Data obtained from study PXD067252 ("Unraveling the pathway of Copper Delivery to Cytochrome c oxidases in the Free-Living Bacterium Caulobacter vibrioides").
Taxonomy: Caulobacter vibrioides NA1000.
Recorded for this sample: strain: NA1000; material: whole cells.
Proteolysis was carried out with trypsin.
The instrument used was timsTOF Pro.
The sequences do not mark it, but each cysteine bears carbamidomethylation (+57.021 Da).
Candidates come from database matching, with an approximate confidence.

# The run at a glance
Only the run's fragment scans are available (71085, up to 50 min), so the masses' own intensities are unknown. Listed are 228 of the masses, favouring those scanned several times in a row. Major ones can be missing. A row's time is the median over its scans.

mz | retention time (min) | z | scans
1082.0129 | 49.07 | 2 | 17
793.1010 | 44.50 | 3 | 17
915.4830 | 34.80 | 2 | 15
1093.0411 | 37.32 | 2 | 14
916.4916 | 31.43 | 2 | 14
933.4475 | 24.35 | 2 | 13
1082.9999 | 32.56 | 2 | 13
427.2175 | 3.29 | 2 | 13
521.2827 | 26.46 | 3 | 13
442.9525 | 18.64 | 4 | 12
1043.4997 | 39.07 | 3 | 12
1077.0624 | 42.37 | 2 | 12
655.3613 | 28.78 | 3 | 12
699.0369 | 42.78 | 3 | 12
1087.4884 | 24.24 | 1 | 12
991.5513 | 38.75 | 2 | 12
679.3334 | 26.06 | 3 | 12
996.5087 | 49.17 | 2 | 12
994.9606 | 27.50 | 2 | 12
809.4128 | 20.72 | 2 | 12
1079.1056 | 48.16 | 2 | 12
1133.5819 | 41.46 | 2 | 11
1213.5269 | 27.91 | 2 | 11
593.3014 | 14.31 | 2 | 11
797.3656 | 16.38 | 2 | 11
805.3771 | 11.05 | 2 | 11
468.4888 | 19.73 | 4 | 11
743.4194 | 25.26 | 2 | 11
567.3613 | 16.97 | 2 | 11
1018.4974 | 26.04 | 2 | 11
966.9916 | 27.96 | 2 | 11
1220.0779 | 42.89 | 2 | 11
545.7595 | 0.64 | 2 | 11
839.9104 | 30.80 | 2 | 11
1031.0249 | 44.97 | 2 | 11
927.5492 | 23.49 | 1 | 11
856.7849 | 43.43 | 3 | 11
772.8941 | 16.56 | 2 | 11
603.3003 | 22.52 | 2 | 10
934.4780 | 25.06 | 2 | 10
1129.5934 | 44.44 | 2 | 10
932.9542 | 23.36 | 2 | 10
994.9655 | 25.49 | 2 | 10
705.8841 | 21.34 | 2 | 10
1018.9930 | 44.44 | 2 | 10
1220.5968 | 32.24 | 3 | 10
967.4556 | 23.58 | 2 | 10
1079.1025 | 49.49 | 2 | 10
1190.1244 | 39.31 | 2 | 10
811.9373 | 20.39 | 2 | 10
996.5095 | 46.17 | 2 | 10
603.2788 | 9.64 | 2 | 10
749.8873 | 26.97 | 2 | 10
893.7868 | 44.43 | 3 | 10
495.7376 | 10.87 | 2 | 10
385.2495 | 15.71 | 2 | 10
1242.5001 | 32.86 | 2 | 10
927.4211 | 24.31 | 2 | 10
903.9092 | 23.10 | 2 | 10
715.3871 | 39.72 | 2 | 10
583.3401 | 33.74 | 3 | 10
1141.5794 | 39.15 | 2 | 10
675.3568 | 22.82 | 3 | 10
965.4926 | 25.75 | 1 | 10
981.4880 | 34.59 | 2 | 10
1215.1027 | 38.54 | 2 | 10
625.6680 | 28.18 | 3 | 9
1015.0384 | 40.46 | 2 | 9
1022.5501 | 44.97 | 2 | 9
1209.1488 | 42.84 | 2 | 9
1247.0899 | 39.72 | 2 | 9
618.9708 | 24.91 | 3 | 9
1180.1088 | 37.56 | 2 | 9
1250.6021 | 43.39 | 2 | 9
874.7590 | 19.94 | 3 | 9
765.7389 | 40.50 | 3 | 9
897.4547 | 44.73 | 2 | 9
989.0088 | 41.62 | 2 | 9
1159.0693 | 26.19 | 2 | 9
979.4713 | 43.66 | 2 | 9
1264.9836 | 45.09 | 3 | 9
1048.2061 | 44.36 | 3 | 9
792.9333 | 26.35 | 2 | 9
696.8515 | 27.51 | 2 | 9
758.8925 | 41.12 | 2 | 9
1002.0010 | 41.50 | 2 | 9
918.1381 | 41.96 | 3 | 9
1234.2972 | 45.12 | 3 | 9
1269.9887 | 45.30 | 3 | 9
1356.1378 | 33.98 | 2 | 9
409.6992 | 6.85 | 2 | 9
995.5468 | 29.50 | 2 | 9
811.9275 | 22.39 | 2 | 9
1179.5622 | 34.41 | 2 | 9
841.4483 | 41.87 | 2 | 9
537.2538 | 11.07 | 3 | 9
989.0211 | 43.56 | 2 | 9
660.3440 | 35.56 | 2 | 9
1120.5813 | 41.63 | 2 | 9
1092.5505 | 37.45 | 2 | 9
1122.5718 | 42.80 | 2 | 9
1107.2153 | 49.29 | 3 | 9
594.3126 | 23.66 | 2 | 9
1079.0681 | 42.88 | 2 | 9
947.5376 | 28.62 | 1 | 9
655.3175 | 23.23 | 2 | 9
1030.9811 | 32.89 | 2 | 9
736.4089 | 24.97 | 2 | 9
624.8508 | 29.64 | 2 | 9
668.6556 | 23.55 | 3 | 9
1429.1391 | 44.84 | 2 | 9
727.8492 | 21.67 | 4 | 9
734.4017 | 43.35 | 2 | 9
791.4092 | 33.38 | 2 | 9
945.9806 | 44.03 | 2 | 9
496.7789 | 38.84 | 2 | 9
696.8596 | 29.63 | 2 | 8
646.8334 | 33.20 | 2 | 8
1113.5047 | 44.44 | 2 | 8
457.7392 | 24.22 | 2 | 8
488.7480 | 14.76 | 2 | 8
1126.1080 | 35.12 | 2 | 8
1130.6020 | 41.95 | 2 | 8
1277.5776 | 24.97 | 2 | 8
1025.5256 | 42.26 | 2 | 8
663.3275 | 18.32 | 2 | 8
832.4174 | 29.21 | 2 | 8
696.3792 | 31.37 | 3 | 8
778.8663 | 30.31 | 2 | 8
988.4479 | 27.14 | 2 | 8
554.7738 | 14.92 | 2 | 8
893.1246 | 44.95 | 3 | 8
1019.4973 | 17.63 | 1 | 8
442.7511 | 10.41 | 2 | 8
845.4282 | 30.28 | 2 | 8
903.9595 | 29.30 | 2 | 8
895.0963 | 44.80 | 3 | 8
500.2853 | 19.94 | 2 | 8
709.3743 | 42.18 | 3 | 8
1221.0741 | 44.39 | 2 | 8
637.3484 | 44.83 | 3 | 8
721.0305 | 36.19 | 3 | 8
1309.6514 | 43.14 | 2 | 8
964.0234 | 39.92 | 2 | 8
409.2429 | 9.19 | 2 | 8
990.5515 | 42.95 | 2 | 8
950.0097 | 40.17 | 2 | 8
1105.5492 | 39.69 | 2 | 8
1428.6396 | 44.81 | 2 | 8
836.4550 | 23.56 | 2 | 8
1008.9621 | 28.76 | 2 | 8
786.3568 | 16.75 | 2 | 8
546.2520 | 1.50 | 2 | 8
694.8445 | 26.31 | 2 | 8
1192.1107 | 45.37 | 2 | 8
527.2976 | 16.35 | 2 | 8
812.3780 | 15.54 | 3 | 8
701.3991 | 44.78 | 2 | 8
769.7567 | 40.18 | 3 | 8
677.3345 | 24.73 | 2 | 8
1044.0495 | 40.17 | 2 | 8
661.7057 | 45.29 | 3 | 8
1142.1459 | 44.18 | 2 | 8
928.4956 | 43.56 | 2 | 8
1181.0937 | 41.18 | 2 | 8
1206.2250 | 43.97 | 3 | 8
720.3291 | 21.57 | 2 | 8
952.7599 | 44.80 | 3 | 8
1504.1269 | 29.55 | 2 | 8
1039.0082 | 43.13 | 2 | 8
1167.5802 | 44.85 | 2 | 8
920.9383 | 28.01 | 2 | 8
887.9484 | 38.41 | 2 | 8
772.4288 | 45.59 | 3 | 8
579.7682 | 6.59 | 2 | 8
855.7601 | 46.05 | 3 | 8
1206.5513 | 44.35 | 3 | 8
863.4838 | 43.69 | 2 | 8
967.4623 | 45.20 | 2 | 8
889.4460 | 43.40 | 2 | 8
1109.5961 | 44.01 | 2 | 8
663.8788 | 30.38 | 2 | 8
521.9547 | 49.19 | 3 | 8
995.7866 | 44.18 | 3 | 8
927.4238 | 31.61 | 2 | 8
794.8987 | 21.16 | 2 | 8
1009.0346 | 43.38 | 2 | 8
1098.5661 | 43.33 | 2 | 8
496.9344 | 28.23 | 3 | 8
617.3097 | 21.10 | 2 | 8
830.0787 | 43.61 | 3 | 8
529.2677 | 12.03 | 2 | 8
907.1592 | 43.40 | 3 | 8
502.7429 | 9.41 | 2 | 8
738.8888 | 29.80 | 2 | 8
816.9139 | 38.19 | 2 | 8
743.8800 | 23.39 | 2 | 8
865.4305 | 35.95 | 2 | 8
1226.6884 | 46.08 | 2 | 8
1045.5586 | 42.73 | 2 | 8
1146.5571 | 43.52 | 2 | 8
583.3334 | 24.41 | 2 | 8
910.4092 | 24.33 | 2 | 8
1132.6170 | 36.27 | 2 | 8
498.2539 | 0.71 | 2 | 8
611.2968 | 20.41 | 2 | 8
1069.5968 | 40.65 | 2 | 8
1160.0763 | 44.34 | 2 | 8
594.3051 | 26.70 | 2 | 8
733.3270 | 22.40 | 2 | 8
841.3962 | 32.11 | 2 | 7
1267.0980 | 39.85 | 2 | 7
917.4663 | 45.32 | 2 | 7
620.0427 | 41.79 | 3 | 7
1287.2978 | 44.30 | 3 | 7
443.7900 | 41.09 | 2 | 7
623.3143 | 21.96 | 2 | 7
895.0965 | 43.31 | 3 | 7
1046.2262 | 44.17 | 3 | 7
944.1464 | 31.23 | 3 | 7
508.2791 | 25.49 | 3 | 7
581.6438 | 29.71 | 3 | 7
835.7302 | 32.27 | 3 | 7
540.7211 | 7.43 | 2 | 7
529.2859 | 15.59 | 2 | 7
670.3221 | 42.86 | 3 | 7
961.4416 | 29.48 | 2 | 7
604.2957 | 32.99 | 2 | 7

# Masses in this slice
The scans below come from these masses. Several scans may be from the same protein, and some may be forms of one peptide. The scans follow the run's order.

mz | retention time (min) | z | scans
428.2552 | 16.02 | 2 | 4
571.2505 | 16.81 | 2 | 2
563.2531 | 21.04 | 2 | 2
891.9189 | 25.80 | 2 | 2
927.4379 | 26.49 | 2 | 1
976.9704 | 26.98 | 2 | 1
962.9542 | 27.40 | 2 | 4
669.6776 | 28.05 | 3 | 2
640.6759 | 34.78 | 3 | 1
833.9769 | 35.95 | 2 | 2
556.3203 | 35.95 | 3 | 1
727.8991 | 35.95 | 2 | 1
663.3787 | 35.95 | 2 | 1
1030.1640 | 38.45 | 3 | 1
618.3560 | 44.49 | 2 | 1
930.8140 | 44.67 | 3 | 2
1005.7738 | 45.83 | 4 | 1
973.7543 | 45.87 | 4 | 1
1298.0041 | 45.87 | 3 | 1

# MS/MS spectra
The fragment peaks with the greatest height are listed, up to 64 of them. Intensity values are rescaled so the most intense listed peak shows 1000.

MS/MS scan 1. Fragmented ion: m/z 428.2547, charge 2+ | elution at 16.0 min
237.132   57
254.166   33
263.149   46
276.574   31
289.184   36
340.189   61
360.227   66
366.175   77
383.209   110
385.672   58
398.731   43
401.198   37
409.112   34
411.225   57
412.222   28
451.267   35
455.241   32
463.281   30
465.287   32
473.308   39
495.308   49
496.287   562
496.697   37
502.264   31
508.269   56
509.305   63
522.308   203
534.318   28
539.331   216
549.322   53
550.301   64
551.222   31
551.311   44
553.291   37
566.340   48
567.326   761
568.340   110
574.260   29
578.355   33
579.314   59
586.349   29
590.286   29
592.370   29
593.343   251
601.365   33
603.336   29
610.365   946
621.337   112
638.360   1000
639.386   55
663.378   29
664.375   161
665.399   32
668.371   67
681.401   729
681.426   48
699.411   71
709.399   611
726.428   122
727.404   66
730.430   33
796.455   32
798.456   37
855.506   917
Best candidate: RPELAAAK - 99%
Protein: Electron transfer flavoprotein subunit alpha (CCNA_00763, A0A0H3C7R1)
Peaks accounted for:
- 237.132: b2-NH3+
- 289.184: y3+
- 340.189: int PEL
- 360.227: y4+
- 366.175: b3-NH3+
- 383.209: b3+
- 411.225: int PELA
- 473.308: y5+
- 496.287: b4+
- 539.331: a5+
- 549.322: b5-H2O+
- 550.301: b5-NH3+
- 567.326: b5+
- 610.365: a6+
- 621.337: b6-NH3+
- 638.360: b6+
- 681.401: y7-H2O+
- 699.411: y7+
- 709.399: b7+
- 855.506: p+

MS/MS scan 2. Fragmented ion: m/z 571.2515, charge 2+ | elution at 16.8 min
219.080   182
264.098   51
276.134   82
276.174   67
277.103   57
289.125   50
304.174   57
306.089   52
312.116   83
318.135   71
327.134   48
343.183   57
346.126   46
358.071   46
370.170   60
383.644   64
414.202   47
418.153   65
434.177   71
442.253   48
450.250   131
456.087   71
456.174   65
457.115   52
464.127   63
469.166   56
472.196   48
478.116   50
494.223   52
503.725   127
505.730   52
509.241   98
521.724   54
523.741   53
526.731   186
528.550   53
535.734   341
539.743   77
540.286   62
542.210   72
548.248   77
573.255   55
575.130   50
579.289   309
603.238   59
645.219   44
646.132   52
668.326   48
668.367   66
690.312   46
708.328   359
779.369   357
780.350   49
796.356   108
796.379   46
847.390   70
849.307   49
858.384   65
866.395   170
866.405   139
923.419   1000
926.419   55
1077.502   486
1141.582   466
Best candidate: AM(ox)GSAEEFQR - 99%
Protein: Electron transfer flavoprotein subunit alpha (CCNA_00763, A0A0H3C7R1)
Peaks accounted for:
- 219.080: b2+
- 276.134: int FQ
- 434.177: b5+
- 450.250: y3+
- 526.731: y9-H2O++
- 535.734: y9++
- 579.289: y4+
- 690.312: y5-H2O+
- 708.328: y5+
- 779.369: y6+
- 866.405: y7+
- 923.419: y8+

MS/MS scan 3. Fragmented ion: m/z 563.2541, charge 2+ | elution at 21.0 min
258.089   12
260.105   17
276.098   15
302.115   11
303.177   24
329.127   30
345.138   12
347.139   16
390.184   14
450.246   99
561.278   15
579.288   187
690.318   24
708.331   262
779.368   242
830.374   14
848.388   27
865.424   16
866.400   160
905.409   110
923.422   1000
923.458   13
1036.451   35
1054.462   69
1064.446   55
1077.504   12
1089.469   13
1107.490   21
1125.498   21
Against scan 2, this peptide measures about 15.99 Da lighter. Recurring here: that scan's y3+, y4+, y5+, y6+, y7+ and y8+.
Best candidate: AMGSAEEFQR - 99%
Protein: Electron transfer flavoprotein subunit alpha (CCNA_00763, A0A0H3C7R1)
Peaks accounted for:
- 258.089: int MGS-H2O
- 260.105: b3+
- 276.098: int MGS
- 303.177: y2+
- 329.127: b4-H2O+
- 345.138: int GSAE
- 347.139: b4+
- 390.184: y6++
- 450.246: y3+
- 561.278: y4-H2O+
- 579.288: y4+
- 690.318: y5-H2O+
- 708.331: y5+
- 779.368: y6+
- 848.388: y7-H2O+
- 866.400: y7+
- 905.409: y8-H2O+
- 923.422: y8+
- 1036.451: y9-H2O+
- 1054.462: y9+
- 1125.498: p+

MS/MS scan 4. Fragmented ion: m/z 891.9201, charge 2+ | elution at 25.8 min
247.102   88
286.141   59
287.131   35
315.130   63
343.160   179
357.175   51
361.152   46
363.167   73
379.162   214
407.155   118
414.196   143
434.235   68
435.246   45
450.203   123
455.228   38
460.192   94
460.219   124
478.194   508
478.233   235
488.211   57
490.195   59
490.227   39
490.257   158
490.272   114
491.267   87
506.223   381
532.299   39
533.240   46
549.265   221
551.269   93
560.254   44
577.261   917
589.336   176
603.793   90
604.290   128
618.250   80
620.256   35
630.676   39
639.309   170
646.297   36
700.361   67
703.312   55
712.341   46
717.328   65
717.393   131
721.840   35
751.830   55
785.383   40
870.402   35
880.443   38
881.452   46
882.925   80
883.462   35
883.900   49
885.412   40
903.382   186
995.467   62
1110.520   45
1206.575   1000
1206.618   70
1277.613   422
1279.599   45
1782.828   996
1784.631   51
Best candidate: VDAGYAPNDYQVGQTGK - 99%
Protein: Electron transfer flavoprotein subunit alpha (CCNA_00763, A0A0H3C7R1)
Peaks accounted for:
- 286.141: b3+
- 343.160: b4+
- 363.167: int AGYA
- 407.155: int DYQ
- 488.211: b5-H2O+
- 490.195: int PNDY
- 490.257: y5+
- 506.223: b5+
- 549.265: a6+
- 577.261: b6+
- 589.336: y6+
- 603.793: y11++
- 604.290: y11++ iso1
- 618.250: int PNDYQ
- 639.309: y12++
- 700.361: y7-NH3+
- 712.341: y13-NH3++
- 717.393: y7+
- 880.443: y8+
- 882.925: p-H2O++
- 903.382: b9+
- 995.467: y9+
- 1206.575: y11+
- 1277.613: y12+
- 1782.828: p+

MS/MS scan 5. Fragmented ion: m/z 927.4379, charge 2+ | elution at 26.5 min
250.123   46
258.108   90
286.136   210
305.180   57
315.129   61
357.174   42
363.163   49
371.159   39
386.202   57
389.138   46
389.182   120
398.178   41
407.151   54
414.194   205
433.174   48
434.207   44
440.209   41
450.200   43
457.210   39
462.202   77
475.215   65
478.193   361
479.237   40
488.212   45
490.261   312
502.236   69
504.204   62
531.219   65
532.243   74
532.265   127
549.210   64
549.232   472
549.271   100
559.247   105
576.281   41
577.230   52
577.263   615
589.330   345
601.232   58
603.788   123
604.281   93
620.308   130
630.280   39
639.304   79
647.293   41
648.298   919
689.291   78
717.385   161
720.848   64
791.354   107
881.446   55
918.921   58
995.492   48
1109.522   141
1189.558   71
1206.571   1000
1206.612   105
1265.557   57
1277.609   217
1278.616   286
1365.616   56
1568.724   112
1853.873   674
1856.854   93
Compared with scan 4, the neutral mass is about 71.04 Da heavier. The peaks in common include scan 4's y5+, y6+, y7+, y11+, y11++, y12+ and y12++. Moved by the same mass: that scan's b3+ to 357.174 (b4+ here), b4+ to 414.194 (b5+ here), b5+ to 577.263 (b6+ here), b6+ to 648.298 (b7+ here).
Best candidate: AVDAGYAPNDYQVGQTGK - 99%
Protein: Electron transfer flavoprotein subunit alpha (CCNA_00763, A0A0H3C7R1)
Peaks accounted for:
- 286.136: b3+
- 305.180: y3+
- 357.174: b4+
- 363.163: int AGYA
- 386.202: a5+
- 389.182: int GYAP
- 414.194: b5+
- 490.261: y5+
- 559.247: b6-H2O+
- 577.263: b6+
- 589.330: y6+
- 603.788: y11++
- 630.280: b7-H2O+
- 639.304: y12++
- 648.298: b7+
- 717.385: y7+
- 720.848: y13++
- 918.921: p-NH3++
- 995.492: y9+
- 1109.522: y10+
- 1189.558: y11-NH3+
- 1206.571: y11+
- 1265.557: b12+
- 1277.609: y12+
- 1278.616: y12+ iso1
- 1568.724: y15+

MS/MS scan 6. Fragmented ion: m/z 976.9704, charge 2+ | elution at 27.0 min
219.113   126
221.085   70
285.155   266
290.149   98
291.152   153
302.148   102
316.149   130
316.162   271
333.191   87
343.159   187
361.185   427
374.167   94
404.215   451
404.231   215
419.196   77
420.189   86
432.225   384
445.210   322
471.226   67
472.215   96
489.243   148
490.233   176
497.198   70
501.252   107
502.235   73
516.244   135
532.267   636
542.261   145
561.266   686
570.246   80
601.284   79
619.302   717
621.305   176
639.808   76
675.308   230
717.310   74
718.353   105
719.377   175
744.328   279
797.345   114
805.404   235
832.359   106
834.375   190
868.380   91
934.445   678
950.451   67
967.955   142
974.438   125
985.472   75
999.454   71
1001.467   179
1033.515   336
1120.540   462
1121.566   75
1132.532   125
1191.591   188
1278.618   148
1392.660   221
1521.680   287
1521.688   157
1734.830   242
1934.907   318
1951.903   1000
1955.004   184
Best candidate: FAAAAEGGSASVESVSGADAAK - 90%
Protein: Electron transfer flavoprotein subunit alpha (CCNA_00763, A0A0H3C7R1)
Peaks accounted for:
- 219.113: b2+
- 285.155: int AAAA
- 290.149: b3+
- 316.149: int SVE
- 333.191: a4+
- 343.159: int AAAE
- 361.185: b4+
- 404.215: y4+
- 404.231: a5+
- 432.225: b5+
- 532.267: y6+
- 561.266: b6+
- 601.284: y7-H2O+
- 619.302: y7+
- 639.808: y14++
- 675.308: b8+
- 744.328: b9-H2O+
- 805.404: y9+
- 934.445: y10+
- 967.955: p-H2O++
- 1001.467: b12-H2O+
- 1033.515: y11+
- 1120.540: y12+
- 1191.591: y13+
- 1278.618: y14+
- 1392.660: y16+
- 1521.688: y17+
- 1734.830: y20+

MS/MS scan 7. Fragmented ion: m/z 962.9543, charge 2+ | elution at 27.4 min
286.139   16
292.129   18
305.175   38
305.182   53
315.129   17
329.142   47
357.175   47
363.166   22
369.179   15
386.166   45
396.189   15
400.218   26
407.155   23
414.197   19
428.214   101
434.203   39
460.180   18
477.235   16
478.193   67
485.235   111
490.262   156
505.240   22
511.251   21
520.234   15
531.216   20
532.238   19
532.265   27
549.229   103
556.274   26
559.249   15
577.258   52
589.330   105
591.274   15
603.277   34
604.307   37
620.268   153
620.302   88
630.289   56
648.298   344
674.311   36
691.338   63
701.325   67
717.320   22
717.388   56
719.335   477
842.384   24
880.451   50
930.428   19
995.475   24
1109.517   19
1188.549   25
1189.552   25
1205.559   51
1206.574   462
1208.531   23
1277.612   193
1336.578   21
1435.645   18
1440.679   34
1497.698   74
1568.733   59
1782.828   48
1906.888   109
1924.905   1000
Compared with scan 5, this peptide measures about 71.03 Da heavier. The peaks in common include scan 5's y5+, y6+, y7+, y9+, y10+, y11+, y12+ and y15+. Shifted by that mass: that scan's b3+ to 357.175 (b4+ here), b4+ to 428.214 (b5+ here), b5+ to 485.235 (b6+ here), b6+ to 648.298 (b7+ here), b7+ to 719.335 (b8+ here).
Best candidate: AAVDAGYAPNDYQVGQTGK - 99%
Protein: Electron transfer flavoprotein subunit alpha (CCNA_00763, A0A0H3C7R1)
Peaks accounted for:
- 286.139: int AVD
- 292.129: int YQ
- 305.182: y3+
- 357.175: b4+
- 363.166: int AGYA
- 400.218: a5+
- 407.155: int DYQ
- 428.214: b5+
- 485.235: b6+
- 490.262: y5+
- 589.330: y6+
- 620.302: a7+
- 630.289: b7-H2O+
- 648.298: b7+
- 691.338: a8+
- 701.325: b8-H2O+
- 717.320: int PNDYQV
- 717.388: y7+
- 719.335: b8+
- 842.384: y16++
- 880.451: y8+
- 930.428: b10+
- 995.475: y9+
- 1109.517: y10+
- 1189.552: y11-NH3+
- 1206.574: y11+
- 1208.531: b12+
- 1277.612: y12+
- 1336.578: b13+
- 1435.645: b14+
- 1440.679: y13+
- 1497.698: y14+
- 1568.733: y15+
- 1782.828: y17+
- 1924.905: p+

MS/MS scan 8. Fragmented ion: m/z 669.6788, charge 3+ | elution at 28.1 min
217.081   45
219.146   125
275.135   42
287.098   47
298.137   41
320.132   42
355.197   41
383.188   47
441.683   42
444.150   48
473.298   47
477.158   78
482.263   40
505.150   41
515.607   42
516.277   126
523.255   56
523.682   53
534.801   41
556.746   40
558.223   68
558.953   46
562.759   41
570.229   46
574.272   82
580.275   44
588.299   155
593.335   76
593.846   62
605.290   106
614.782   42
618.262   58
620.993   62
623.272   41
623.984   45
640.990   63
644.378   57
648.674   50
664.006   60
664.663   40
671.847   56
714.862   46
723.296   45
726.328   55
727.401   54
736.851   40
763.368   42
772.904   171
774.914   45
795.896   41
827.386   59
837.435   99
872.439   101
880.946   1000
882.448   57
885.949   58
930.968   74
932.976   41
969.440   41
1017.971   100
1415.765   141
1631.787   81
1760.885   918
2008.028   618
Best candidate: FVSEEMVKSDRPELAAAK - 90%
Protein: Electron transfer flavoprotein subunit alpha (CCNA_00763, A0A0H3C7R1)
Peaks accounted for:
- 217.081: int SE
- 219.146: a2+
- 482.263: int PELAA
- 593.335: y11++
- 664.006: p-NH3+++
- 723.296: b6+
- 772.904: y14++
- 837.435: y15++
- 872.439: y16-NH3++
- 880.946: y16++
- 930.968: b17++
- 1415.765: y13+
- 1760.885: y16+

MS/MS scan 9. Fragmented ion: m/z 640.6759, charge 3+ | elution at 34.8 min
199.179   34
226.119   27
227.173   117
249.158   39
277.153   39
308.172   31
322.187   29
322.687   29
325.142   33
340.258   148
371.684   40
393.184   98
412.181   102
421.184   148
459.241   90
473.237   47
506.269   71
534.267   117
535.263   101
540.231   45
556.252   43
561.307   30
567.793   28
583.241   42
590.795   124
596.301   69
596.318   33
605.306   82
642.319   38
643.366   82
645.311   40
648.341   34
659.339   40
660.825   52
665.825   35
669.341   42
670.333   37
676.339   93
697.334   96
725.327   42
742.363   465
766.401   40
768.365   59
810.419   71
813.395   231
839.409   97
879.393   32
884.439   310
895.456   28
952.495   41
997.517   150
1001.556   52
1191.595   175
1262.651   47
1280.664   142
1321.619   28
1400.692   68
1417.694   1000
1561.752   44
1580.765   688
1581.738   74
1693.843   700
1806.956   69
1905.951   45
Best candidate: ILIYPEGHLAAPGEHFR - 99%
Protein: 1-acyl-sn-glycerol-3-phosphate acyltransferase (CCNA_01932, A0A0H3C7S4)
Peaks accounted for:
- 199.179: a2+
- 226.119: int APG
- 227.173: b2+
- 249.158: int IY-CO
- 277.153: int IY
- 308.172: int GHL
- 322.187: y2+
- 340.258: b3+
- 371.684: y6++
- 421.184: int PEGH
- 459.241: y3+
- 534.267: int PEGHL
- 567.793: y10++
- 596.301: y11++
- 605.306: int PEGHLA
- 645.311: y5+
- 660.825: y12++
- 725.327: y6-NH3+
- 742.363: y6+
- 813.395: y7+
- 884.439: y8+
- 895.456: y16-NH3++
- 997.517: y9+
- 1191.595: y11+
- 1400.692: y13-NH3+
- 1417.694: y13+
- 1580.765: y14+
- 1693.843: y15+

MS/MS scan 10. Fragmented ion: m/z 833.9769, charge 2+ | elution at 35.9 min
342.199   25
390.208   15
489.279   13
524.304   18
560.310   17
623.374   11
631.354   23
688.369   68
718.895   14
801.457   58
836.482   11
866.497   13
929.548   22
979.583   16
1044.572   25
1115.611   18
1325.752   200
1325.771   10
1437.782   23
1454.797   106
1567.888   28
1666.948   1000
Best candidate: VIEPLADKLGAAVGASR - 99%
Protein: Electron transfer flavoprotein subunit alpha (CCNA_00763, A0A0H3C7R1)
Peaks accounted for:
- 342.199: b3+
- 390.208: y4+
- 489.279: y5+
- 560.310: y6+
- 623.374: b6+
- 631.354: y7+
- 688.369: y8+
- 718.895: y15-H2O++
- 801.457: y9+
- 866.497: b8+
- 929.548: y10+
- 979.583: b9+
- 1044.572: y11+
- 1115.611: y12+
- 1325.752: y14+
- 1437.782: y15-NH3+
- 1454.797: y15+
- 1567.888: y16+
- 1666.948: p+

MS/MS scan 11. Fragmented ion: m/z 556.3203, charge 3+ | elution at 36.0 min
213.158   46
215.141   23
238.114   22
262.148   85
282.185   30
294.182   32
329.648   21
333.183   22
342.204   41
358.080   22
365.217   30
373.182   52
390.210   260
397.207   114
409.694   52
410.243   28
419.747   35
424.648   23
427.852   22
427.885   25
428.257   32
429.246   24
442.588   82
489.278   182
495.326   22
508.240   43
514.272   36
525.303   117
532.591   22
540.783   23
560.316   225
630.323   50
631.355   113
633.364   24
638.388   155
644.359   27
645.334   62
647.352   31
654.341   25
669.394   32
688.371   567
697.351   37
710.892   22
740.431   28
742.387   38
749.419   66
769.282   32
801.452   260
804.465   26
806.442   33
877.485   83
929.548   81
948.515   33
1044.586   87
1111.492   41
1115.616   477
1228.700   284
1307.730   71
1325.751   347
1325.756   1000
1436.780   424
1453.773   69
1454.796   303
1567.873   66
Same neutral mass as scan 10, in a different charge state and at about the same time. Recurring here: scan 10's y8+, y9+, y10+, y11+, y12+, y14+, y15+ and y16+.
Best candidate: VIEPLADKLGAAVGASR - 99%
Protein: Electron transfer flavoprotein subunit alpha (CCNA_00763, A0A0H3C7R1)
Peaks accounted for:
- 213.158: b2+
- 262.148: y2+
- 333.183: y3+
- 342.204: b3+
- 373.182: y4-NH3+
- 390.210: y4+
- 397.207: int PLAD
- 442.588: y14+++
- 489.278: y5+
- 514.272: y11-NH3++
- 525.303: int PLADK
- 560.316: y6+
- 631.355: y7+
- 638.388: int PLADKL
- 688.371: y8+
- 801.452: y9+
- 929.548: y10+
- 1044.586: y11+
- 1115.616: y12+
- 1228.700: y13+
- 1307.730: y14-H2O+
- 1325.751: y14+
- 1436.780: y15-H2O+
- 1454.796: y15+
- 1567.873: y16+

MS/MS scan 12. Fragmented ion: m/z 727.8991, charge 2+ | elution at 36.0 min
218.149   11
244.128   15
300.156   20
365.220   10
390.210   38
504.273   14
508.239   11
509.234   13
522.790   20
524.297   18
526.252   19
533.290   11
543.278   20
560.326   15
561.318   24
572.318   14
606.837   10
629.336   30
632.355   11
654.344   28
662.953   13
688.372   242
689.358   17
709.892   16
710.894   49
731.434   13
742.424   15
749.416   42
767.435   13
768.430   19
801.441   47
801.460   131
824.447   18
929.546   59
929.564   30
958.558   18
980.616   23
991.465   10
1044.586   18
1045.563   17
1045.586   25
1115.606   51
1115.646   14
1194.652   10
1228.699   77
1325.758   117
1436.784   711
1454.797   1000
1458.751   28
Relative to scan 11, the neutral mass is about 212.16 Da lighter. Recurring here: scan 11's y6+, y8+, y9+, y10+, y11+, y12+, y13+ and y14+.
Best candidate: EPLADKLGAAVGASR - 99%
Protein: Electron transfer flavoprotein subunit alpha (CCNA_00763, A0A0H3C7R1)
Peaks accounted for:
- 300.156: int LAD
- 390.210: y4+
- 508.239: b5-H2O+
- 522.790: y11++
- 524.297: b11-H2O++
- 526.252: b5+
- 543.278: y6-NH3+
- 560.326: y6+
- 654.344: b6+
- 688.372: y8+
- 749.416: b7-H2O+
- 767.435: b7+
- 801.460: y9+
- 824.447: b8+
- 929.546: y10+
- 1044.586: y11+
- 1115.606: y12+
- 1228.699: y13+
- 1325.758: y14+
- 1454.797: p+

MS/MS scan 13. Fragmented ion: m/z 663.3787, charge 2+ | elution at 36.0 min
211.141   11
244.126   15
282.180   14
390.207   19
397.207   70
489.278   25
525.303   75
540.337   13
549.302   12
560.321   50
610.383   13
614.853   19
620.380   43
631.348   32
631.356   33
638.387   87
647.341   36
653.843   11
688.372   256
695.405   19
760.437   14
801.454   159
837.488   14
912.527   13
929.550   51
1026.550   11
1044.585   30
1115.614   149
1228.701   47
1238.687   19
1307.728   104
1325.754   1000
Relative to scan 12, this peptide measures about 129.04 Da lighter. The peaks in common include that scan's y4+, y6+, y8+, y9+, y10+, y11+, y12+ and y13+. Moved by the same mass: scan 12's b5+ to 397.207 (b4+ here), b6+ to 525.303 (b5+ here), b7+ to 638.387 (b6+ here), b8+ to 695.405 (b7+ here).
Best candidate: PLADKLGAAVGASR - 99%
Protein: Electron transfer flavoprotein subunit alpha (CCNA_00763, A0A0H3C7R1)
Peaks accounted for:
- 211.141: b2+
- 282.180: b3+
- 390.207: y4+
- 397.207: b4+
- 489.278: y5+
- 525.303: b5+
- 549.302: y12-H2O++
- 560.321: y6+
- 614.853: y13++
- 620.380: b6-H2O+
- 631.356: y7+
- 638.387: b6+
- 688.372: y8+
- 695.405: b7+
- 801.454: y9+
- 837.488: b9+
- 912.527: y10-NH3+
- 929.550: y10+
- 1026.550: y11-H2O+
- 1044.585: y11+
- 1115.614: y12+
- 1228.701: y13+
- 1325.754: p+

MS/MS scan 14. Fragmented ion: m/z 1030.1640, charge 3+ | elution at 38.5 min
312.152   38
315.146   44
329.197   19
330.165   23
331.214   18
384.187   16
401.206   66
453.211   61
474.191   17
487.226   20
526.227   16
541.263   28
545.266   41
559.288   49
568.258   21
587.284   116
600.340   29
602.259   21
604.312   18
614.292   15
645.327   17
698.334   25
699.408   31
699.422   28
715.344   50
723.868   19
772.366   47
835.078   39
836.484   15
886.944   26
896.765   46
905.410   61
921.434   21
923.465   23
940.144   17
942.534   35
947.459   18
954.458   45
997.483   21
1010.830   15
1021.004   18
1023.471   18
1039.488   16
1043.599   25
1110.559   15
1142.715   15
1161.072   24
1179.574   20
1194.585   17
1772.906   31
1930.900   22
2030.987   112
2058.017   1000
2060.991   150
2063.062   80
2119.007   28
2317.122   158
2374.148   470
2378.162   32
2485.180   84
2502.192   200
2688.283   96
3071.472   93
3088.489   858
Best candidate: IDTAWQGPTSGMAGAAAGVGTVALSGEGEDRR - 90%
Protein: Uncharacterized protein (CCNA_01049, A0A0H3C8I3)
Peaks accounted for:
- 312.152: b3-H2O+
- 330.165: b3+
- 331.214: y2+
- 384.187: int QGPT
- 401.206: b4+
- 453.211: y8++
- 545.266: y10++
- 559.288: a5+
- 587.284: b5+
- 614.292: y5-H2O+
- 645.327: y12++
- 715.344: b6+
- 772.366: b7+
- 886.944: y19++
- 905.410: y8+
- 1039.488: b10-H2O+
- 1110.559: y24++
- 1772.906: y19+
- 2119.007: y23+
- 2317.122: y25+
- 2374.148: y26+
- 2485.180: y27-NH3+
- 2502.192: y27+
- 2688.283: y28+
- 3088.489: p+

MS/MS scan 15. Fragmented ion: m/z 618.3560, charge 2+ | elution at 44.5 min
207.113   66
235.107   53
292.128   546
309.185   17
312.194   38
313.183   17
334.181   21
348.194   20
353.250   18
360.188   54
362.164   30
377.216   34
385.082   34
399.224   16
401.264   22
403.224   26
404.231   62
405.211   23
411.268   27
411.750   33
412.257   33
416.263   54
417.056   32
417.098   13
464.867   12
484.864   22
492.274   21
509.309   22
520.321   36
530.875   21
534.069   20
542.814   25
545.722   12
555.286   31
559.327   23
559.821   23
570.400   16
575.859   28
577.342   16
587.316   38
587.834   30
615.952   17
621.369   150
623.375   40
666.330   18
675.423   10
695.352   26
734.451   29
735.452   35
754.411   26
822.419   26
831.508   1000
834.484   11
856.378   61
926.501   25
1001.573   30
Best candidate: AYGLPITVFVR - 90%
Protein: AsnC-family transcriptional regulator (CCNA_03270, A0A0H3CEG3)
Peaks accounted for:
- 207.113: a2+
- 235.107: b2+
- 292.128: b3+
- 377.216: a4+
- 404.231: y3-NH3+
- 405.211: b4+
- 520.321: y4+
- 621.369: y5+
- 734.451: y6+
- 831.508: y7+

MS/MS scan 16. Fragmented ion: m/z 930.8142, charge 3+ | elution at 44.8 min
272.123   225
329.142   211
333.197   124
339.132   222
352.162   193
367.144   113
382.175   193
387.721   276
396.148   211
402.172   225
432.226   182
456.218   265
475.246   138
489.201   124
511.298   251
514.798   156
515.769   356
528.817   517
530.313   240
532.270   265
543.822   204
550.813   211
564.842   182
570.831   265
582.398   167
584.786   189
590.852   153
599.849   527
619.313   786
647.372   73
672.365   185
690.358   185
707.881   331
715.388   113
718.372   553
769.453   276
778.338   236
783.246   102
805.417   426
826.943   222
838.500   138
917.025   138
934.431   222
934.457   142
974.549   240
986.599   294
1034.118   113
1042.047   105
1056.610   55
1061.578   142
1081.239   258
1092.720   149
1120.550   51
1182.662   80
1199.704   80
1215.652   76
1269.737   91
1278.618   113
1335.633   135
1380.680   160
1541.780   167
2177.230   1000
Against scan 6, this peptide measures about 837.49 Da heavier. Shared peaks include scan 6's y6+, y7+, y9+, y10+, y12+ and y14+. Moved by the same mass: that scan's b2+ to 1056.610 (b10+ here), b5+ to 1269.737 (b13+ here).
Best candidate: VITVRPTAFAAAAEGGSASVESVSGADAAK - 90%
Protein: Electron transfer flavoprotein subunit alpha (CCNA_00763, A0A0H3C7R1)
Peaks accounted for:
- 272.123: int AAE
- 475.246: y5+
- 528.817: b10++
- 532.270: y6+
- 590.852: b12-H2O++
- 599.849: b12++
- 619.313: y7+
- 718.372: y8+
- 805.417: y9+
- 826.943: b18-H2O++
- 838.500: b8+
- 934.457: y10+
- 1056.610: b10+
- 1120.550: y12+
- 1269.737: b13+
- 1278.618: y14+
- 1335.633: y15+

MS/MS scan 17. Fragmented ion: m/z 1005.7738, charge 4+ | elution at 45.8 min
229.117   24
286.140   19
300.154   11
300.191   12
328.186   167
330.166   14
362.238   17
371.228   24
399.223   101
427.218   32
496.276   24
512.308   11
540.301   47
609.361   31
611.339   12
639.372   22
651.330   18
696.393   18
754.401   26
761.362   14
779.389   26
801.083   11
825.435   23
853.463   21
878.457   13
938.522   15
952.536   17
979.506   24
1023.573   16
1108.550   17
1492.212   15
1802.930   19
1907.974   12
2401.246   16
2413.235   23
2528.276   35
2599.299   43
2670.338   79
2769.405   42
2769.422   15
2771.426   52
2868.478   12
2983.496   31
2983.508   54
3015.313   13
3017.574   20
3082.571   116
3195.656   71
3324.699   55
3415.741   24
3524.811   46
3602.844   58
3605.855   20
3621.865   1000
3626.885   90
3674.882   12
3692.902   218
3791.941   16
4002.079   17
Best candidate: LDVAPISEIVDVVAADTFTRPIYAGNALETVQSSDSKK - 98%
Protein: Electron transfer flavoprotein subunit alpha (CCNA_00763, A0A0H3C7R1)
Peaks accounted for:
- 229.117: b2+
- 286.140: int DVA
- 300.191: a3+
- 328.186: b3+
- 330.166: int ISE
- 362.238: y3+
- 371.228: a4+
- 399.223: b4+
- 427.218: int PISE
- 496.276: b5+
- 540.301: int PISEI
- 609.361: b6+
- 639.372: int PISEIV
- 651.330: y6+
- 696.393: b7+
- 779.389: y7+
- 825.435: b8+
- 878.457: y8+
- 938.522: b9+
- 979.506: y9+
- 1108.550: y10+
- 1802.930: y34-NH3++
- 1907.974: y18+
- 2413.235: y22+
- 2528.276: y23+
- 2599.299: y24+
- 2670.338: y25+
- 2769.405: y26+
- 2868.478: y27+
- 2983.496: y28+
- 3082.571: y29+
- 3195.656: y30+
- 3324.699: y31+
- 3524.811: y33+
- 3621.865: y34+
- 3674.882: y35-H2O+
- 3692.902: y35+
- 3791.941: y36+

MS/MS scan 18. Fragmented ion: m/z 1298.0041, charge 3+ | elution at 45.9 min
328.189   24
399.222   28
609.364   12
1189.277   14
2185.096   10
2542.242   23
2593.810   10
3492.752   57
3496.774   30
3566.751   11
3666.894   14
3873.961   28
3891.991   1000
Best candidate: LDVAPISEIVDVVAADTFTRPIYAGNALETVQSSDSK - 30% or LDVAPISDIVEVVAADTFTRPIYAGNALETVQSSDSK - 30%
Protein: Electron transfer flavoprotein subunit alpha (CCNA_00763, A0A0H3C7R1), if the peptide is right
Peaks accounted for, assuming the first:
- 328.189: b3+
- 399.222: b4+
- 609.364: b6+
- 2542.242: y24+
- 3891.991: p+

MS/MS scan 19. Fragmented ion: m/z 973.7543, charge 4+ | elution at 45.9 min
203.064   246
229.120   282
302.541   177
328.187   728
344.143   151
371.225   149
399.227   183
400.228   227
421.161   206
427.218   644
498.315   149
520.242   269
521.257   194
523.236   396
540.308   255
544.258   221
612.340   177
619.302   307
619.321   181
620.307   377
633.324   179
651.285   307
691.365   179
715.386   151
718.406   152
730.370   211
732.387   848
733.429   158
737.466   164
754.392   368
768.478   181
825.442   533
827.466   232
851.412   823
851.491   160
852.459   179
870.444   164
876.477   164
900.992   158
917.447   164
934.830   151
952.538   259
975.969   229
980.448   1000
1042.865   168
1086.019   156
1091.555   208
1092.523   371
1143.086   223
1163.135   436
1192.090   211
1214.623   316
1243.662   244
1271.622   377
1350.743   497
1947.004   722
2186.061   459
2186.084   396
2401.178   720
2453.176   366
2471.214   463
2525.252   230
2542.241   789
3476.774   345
Against scan 17, this peptide measures about 128.08 Da lighter. The peaks in common include that scan's b2+, b3+, b4+ and b8+. Shifted by that mass: that scan's y9+ to 851.412 (y8+ here), y24+ to 2471.214 (y23+ here), y25+ to 2542.241 (y24+ here).
Best candidate: LDVAPISEIVDVVAADTFTRPIYAGNALETVQSSDSK - 85%
Protein: Electron transfer flavoprotein subunit alpha (CCNA_00763, A0A0H3C7R1)
Peaks accounted for:
- 229.120: b2+
- 328.187: b3+
- 399.227: b4+
- 427.218: int PISE
- 523.236: y5+
- 651.285: y6+
- 825.442: b8+
- 851.412: y8+
- 980.448: y9+
- 1143.086: y21++
- 1192.090: y22-NH3++
- 1243.662: b23++
- 1271.622: y24++
- 1350.743: b13+
- 2453.176: y23-H2O+
- 2471.214: y23+
- 2525.252: y24-NH3+
- 2542.241: y24+
- 3476.774: y33-NH3+

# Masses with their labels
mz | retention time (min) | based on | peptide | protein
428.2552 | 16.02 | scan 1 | RPELAAAK | Electron transfer flavoprotein subunit alpha (A0A0H3C7R1)
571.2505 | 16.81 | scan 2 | AM(ox)GSAEEFQR | Electron transfer flavoprotein subunit alpha (A0A0H3C7R1)
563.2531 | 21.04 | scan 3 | AMGSAEEFQR | Electron transfer flavoprotein subunit alpha (A0A0H3C7R1)
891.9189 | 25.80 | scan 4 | VDAGYAPNDYQVGQTGK | Electron transfer flavoprotein subunit alpha (A0A0H3C7R1)
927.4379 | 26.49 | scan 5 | AVDAGYAPNDYQVGQTGK | Electron transfer flavoprotein subunit alpha (A0A0H3C7R1)
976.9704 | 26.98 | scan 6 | FAAAAEGGSASVESVSGADAAK | Electron transfer flavoprotein subunit alpha (A0A0H3C7R1)
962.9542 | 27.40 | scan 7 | AAVDAGYAPNDYQVGQTGK | Electron transfer flavoprotein subunit alpha (A0A0H3C7R1)
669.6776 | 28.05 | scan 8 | FVSEEMVKSDRPELAAAK | Electron transfer flavoprotein subunit alpha (A0A0H3C7R1)
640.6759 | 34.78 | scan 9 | ILIYPEGHLAAPGEHFR | 1-acyl-sn-glycerol-3-phosphate acyltransferase (A0A0H3C7S4)
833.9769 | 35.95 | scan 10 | VIEPLADKLGAAVGASR | Electron transfer flavoprotein subunit alpha (A0A0H3C7R1)
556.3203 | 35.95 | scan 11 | VIEPLADKLGAAVGASR | Electron transfer flavoprotein subunit alpha (A0A0H3C7R1)
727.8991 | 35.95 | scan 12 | EPLADKLGAAVGASR | Electron transfer flavoprotein subunit alpha (A0A0H3C7R1)
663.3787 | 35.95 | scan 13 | PLADKLGAAVGASR | Electron transfer flavoprotein subunit alpha (A0A0H3C7R1)
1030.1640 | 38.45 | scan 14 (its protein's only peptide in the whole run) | IDTAWQGPTSGMAGAAAGVGTVALSGEGEDRR | Uncharacterized protein (A0A0H3C8I3) (rests on one peptide)
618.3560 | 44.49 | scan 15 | AYGLPITVFVR | AsnC-family transcriptional regulator (A0A0H3CEG3)
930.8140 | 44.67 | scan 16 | VITVRPTAFAAAAEGGSASVESVSGADAAK | Electron transfer flavoprotein subunit alpha (A0A0H3C7R1)
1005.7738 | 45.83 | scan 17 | LDVAPISEIVDVVAADTFTRPIYAGNALETVQSSDSKK | Electron transfer flavoprotein subunit alpha (A0A0H3C7R1)
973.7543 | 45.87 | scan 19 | LDVAPISEIVDVVAADTFTRPIYAGNALETVQSSDSK | Electron transfer flavoprotein subunit alpha (A0A0H3C7R1)
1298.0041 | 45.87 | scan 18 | LDVAPISEIVDVVAADTFTRPIYAGNALETVQSSDSK (only a guess) | Electron transfer flavoprotein subunit alpha (A0A0H3C7R1), if the peptide is right

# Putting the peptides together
- Scans 1, 2, 3, 4, 5, 6, 7, 8, 10, 11, 12, 13, 16, 17 and 19: 13 peptides of Electron transfer flavoprotein subunit alpha (CCNA_00763, A0A0H3C7R1). These scans cover residues 106-173, 176-193 and 201-246 of its 313 residues. Scan 18 may belong here too.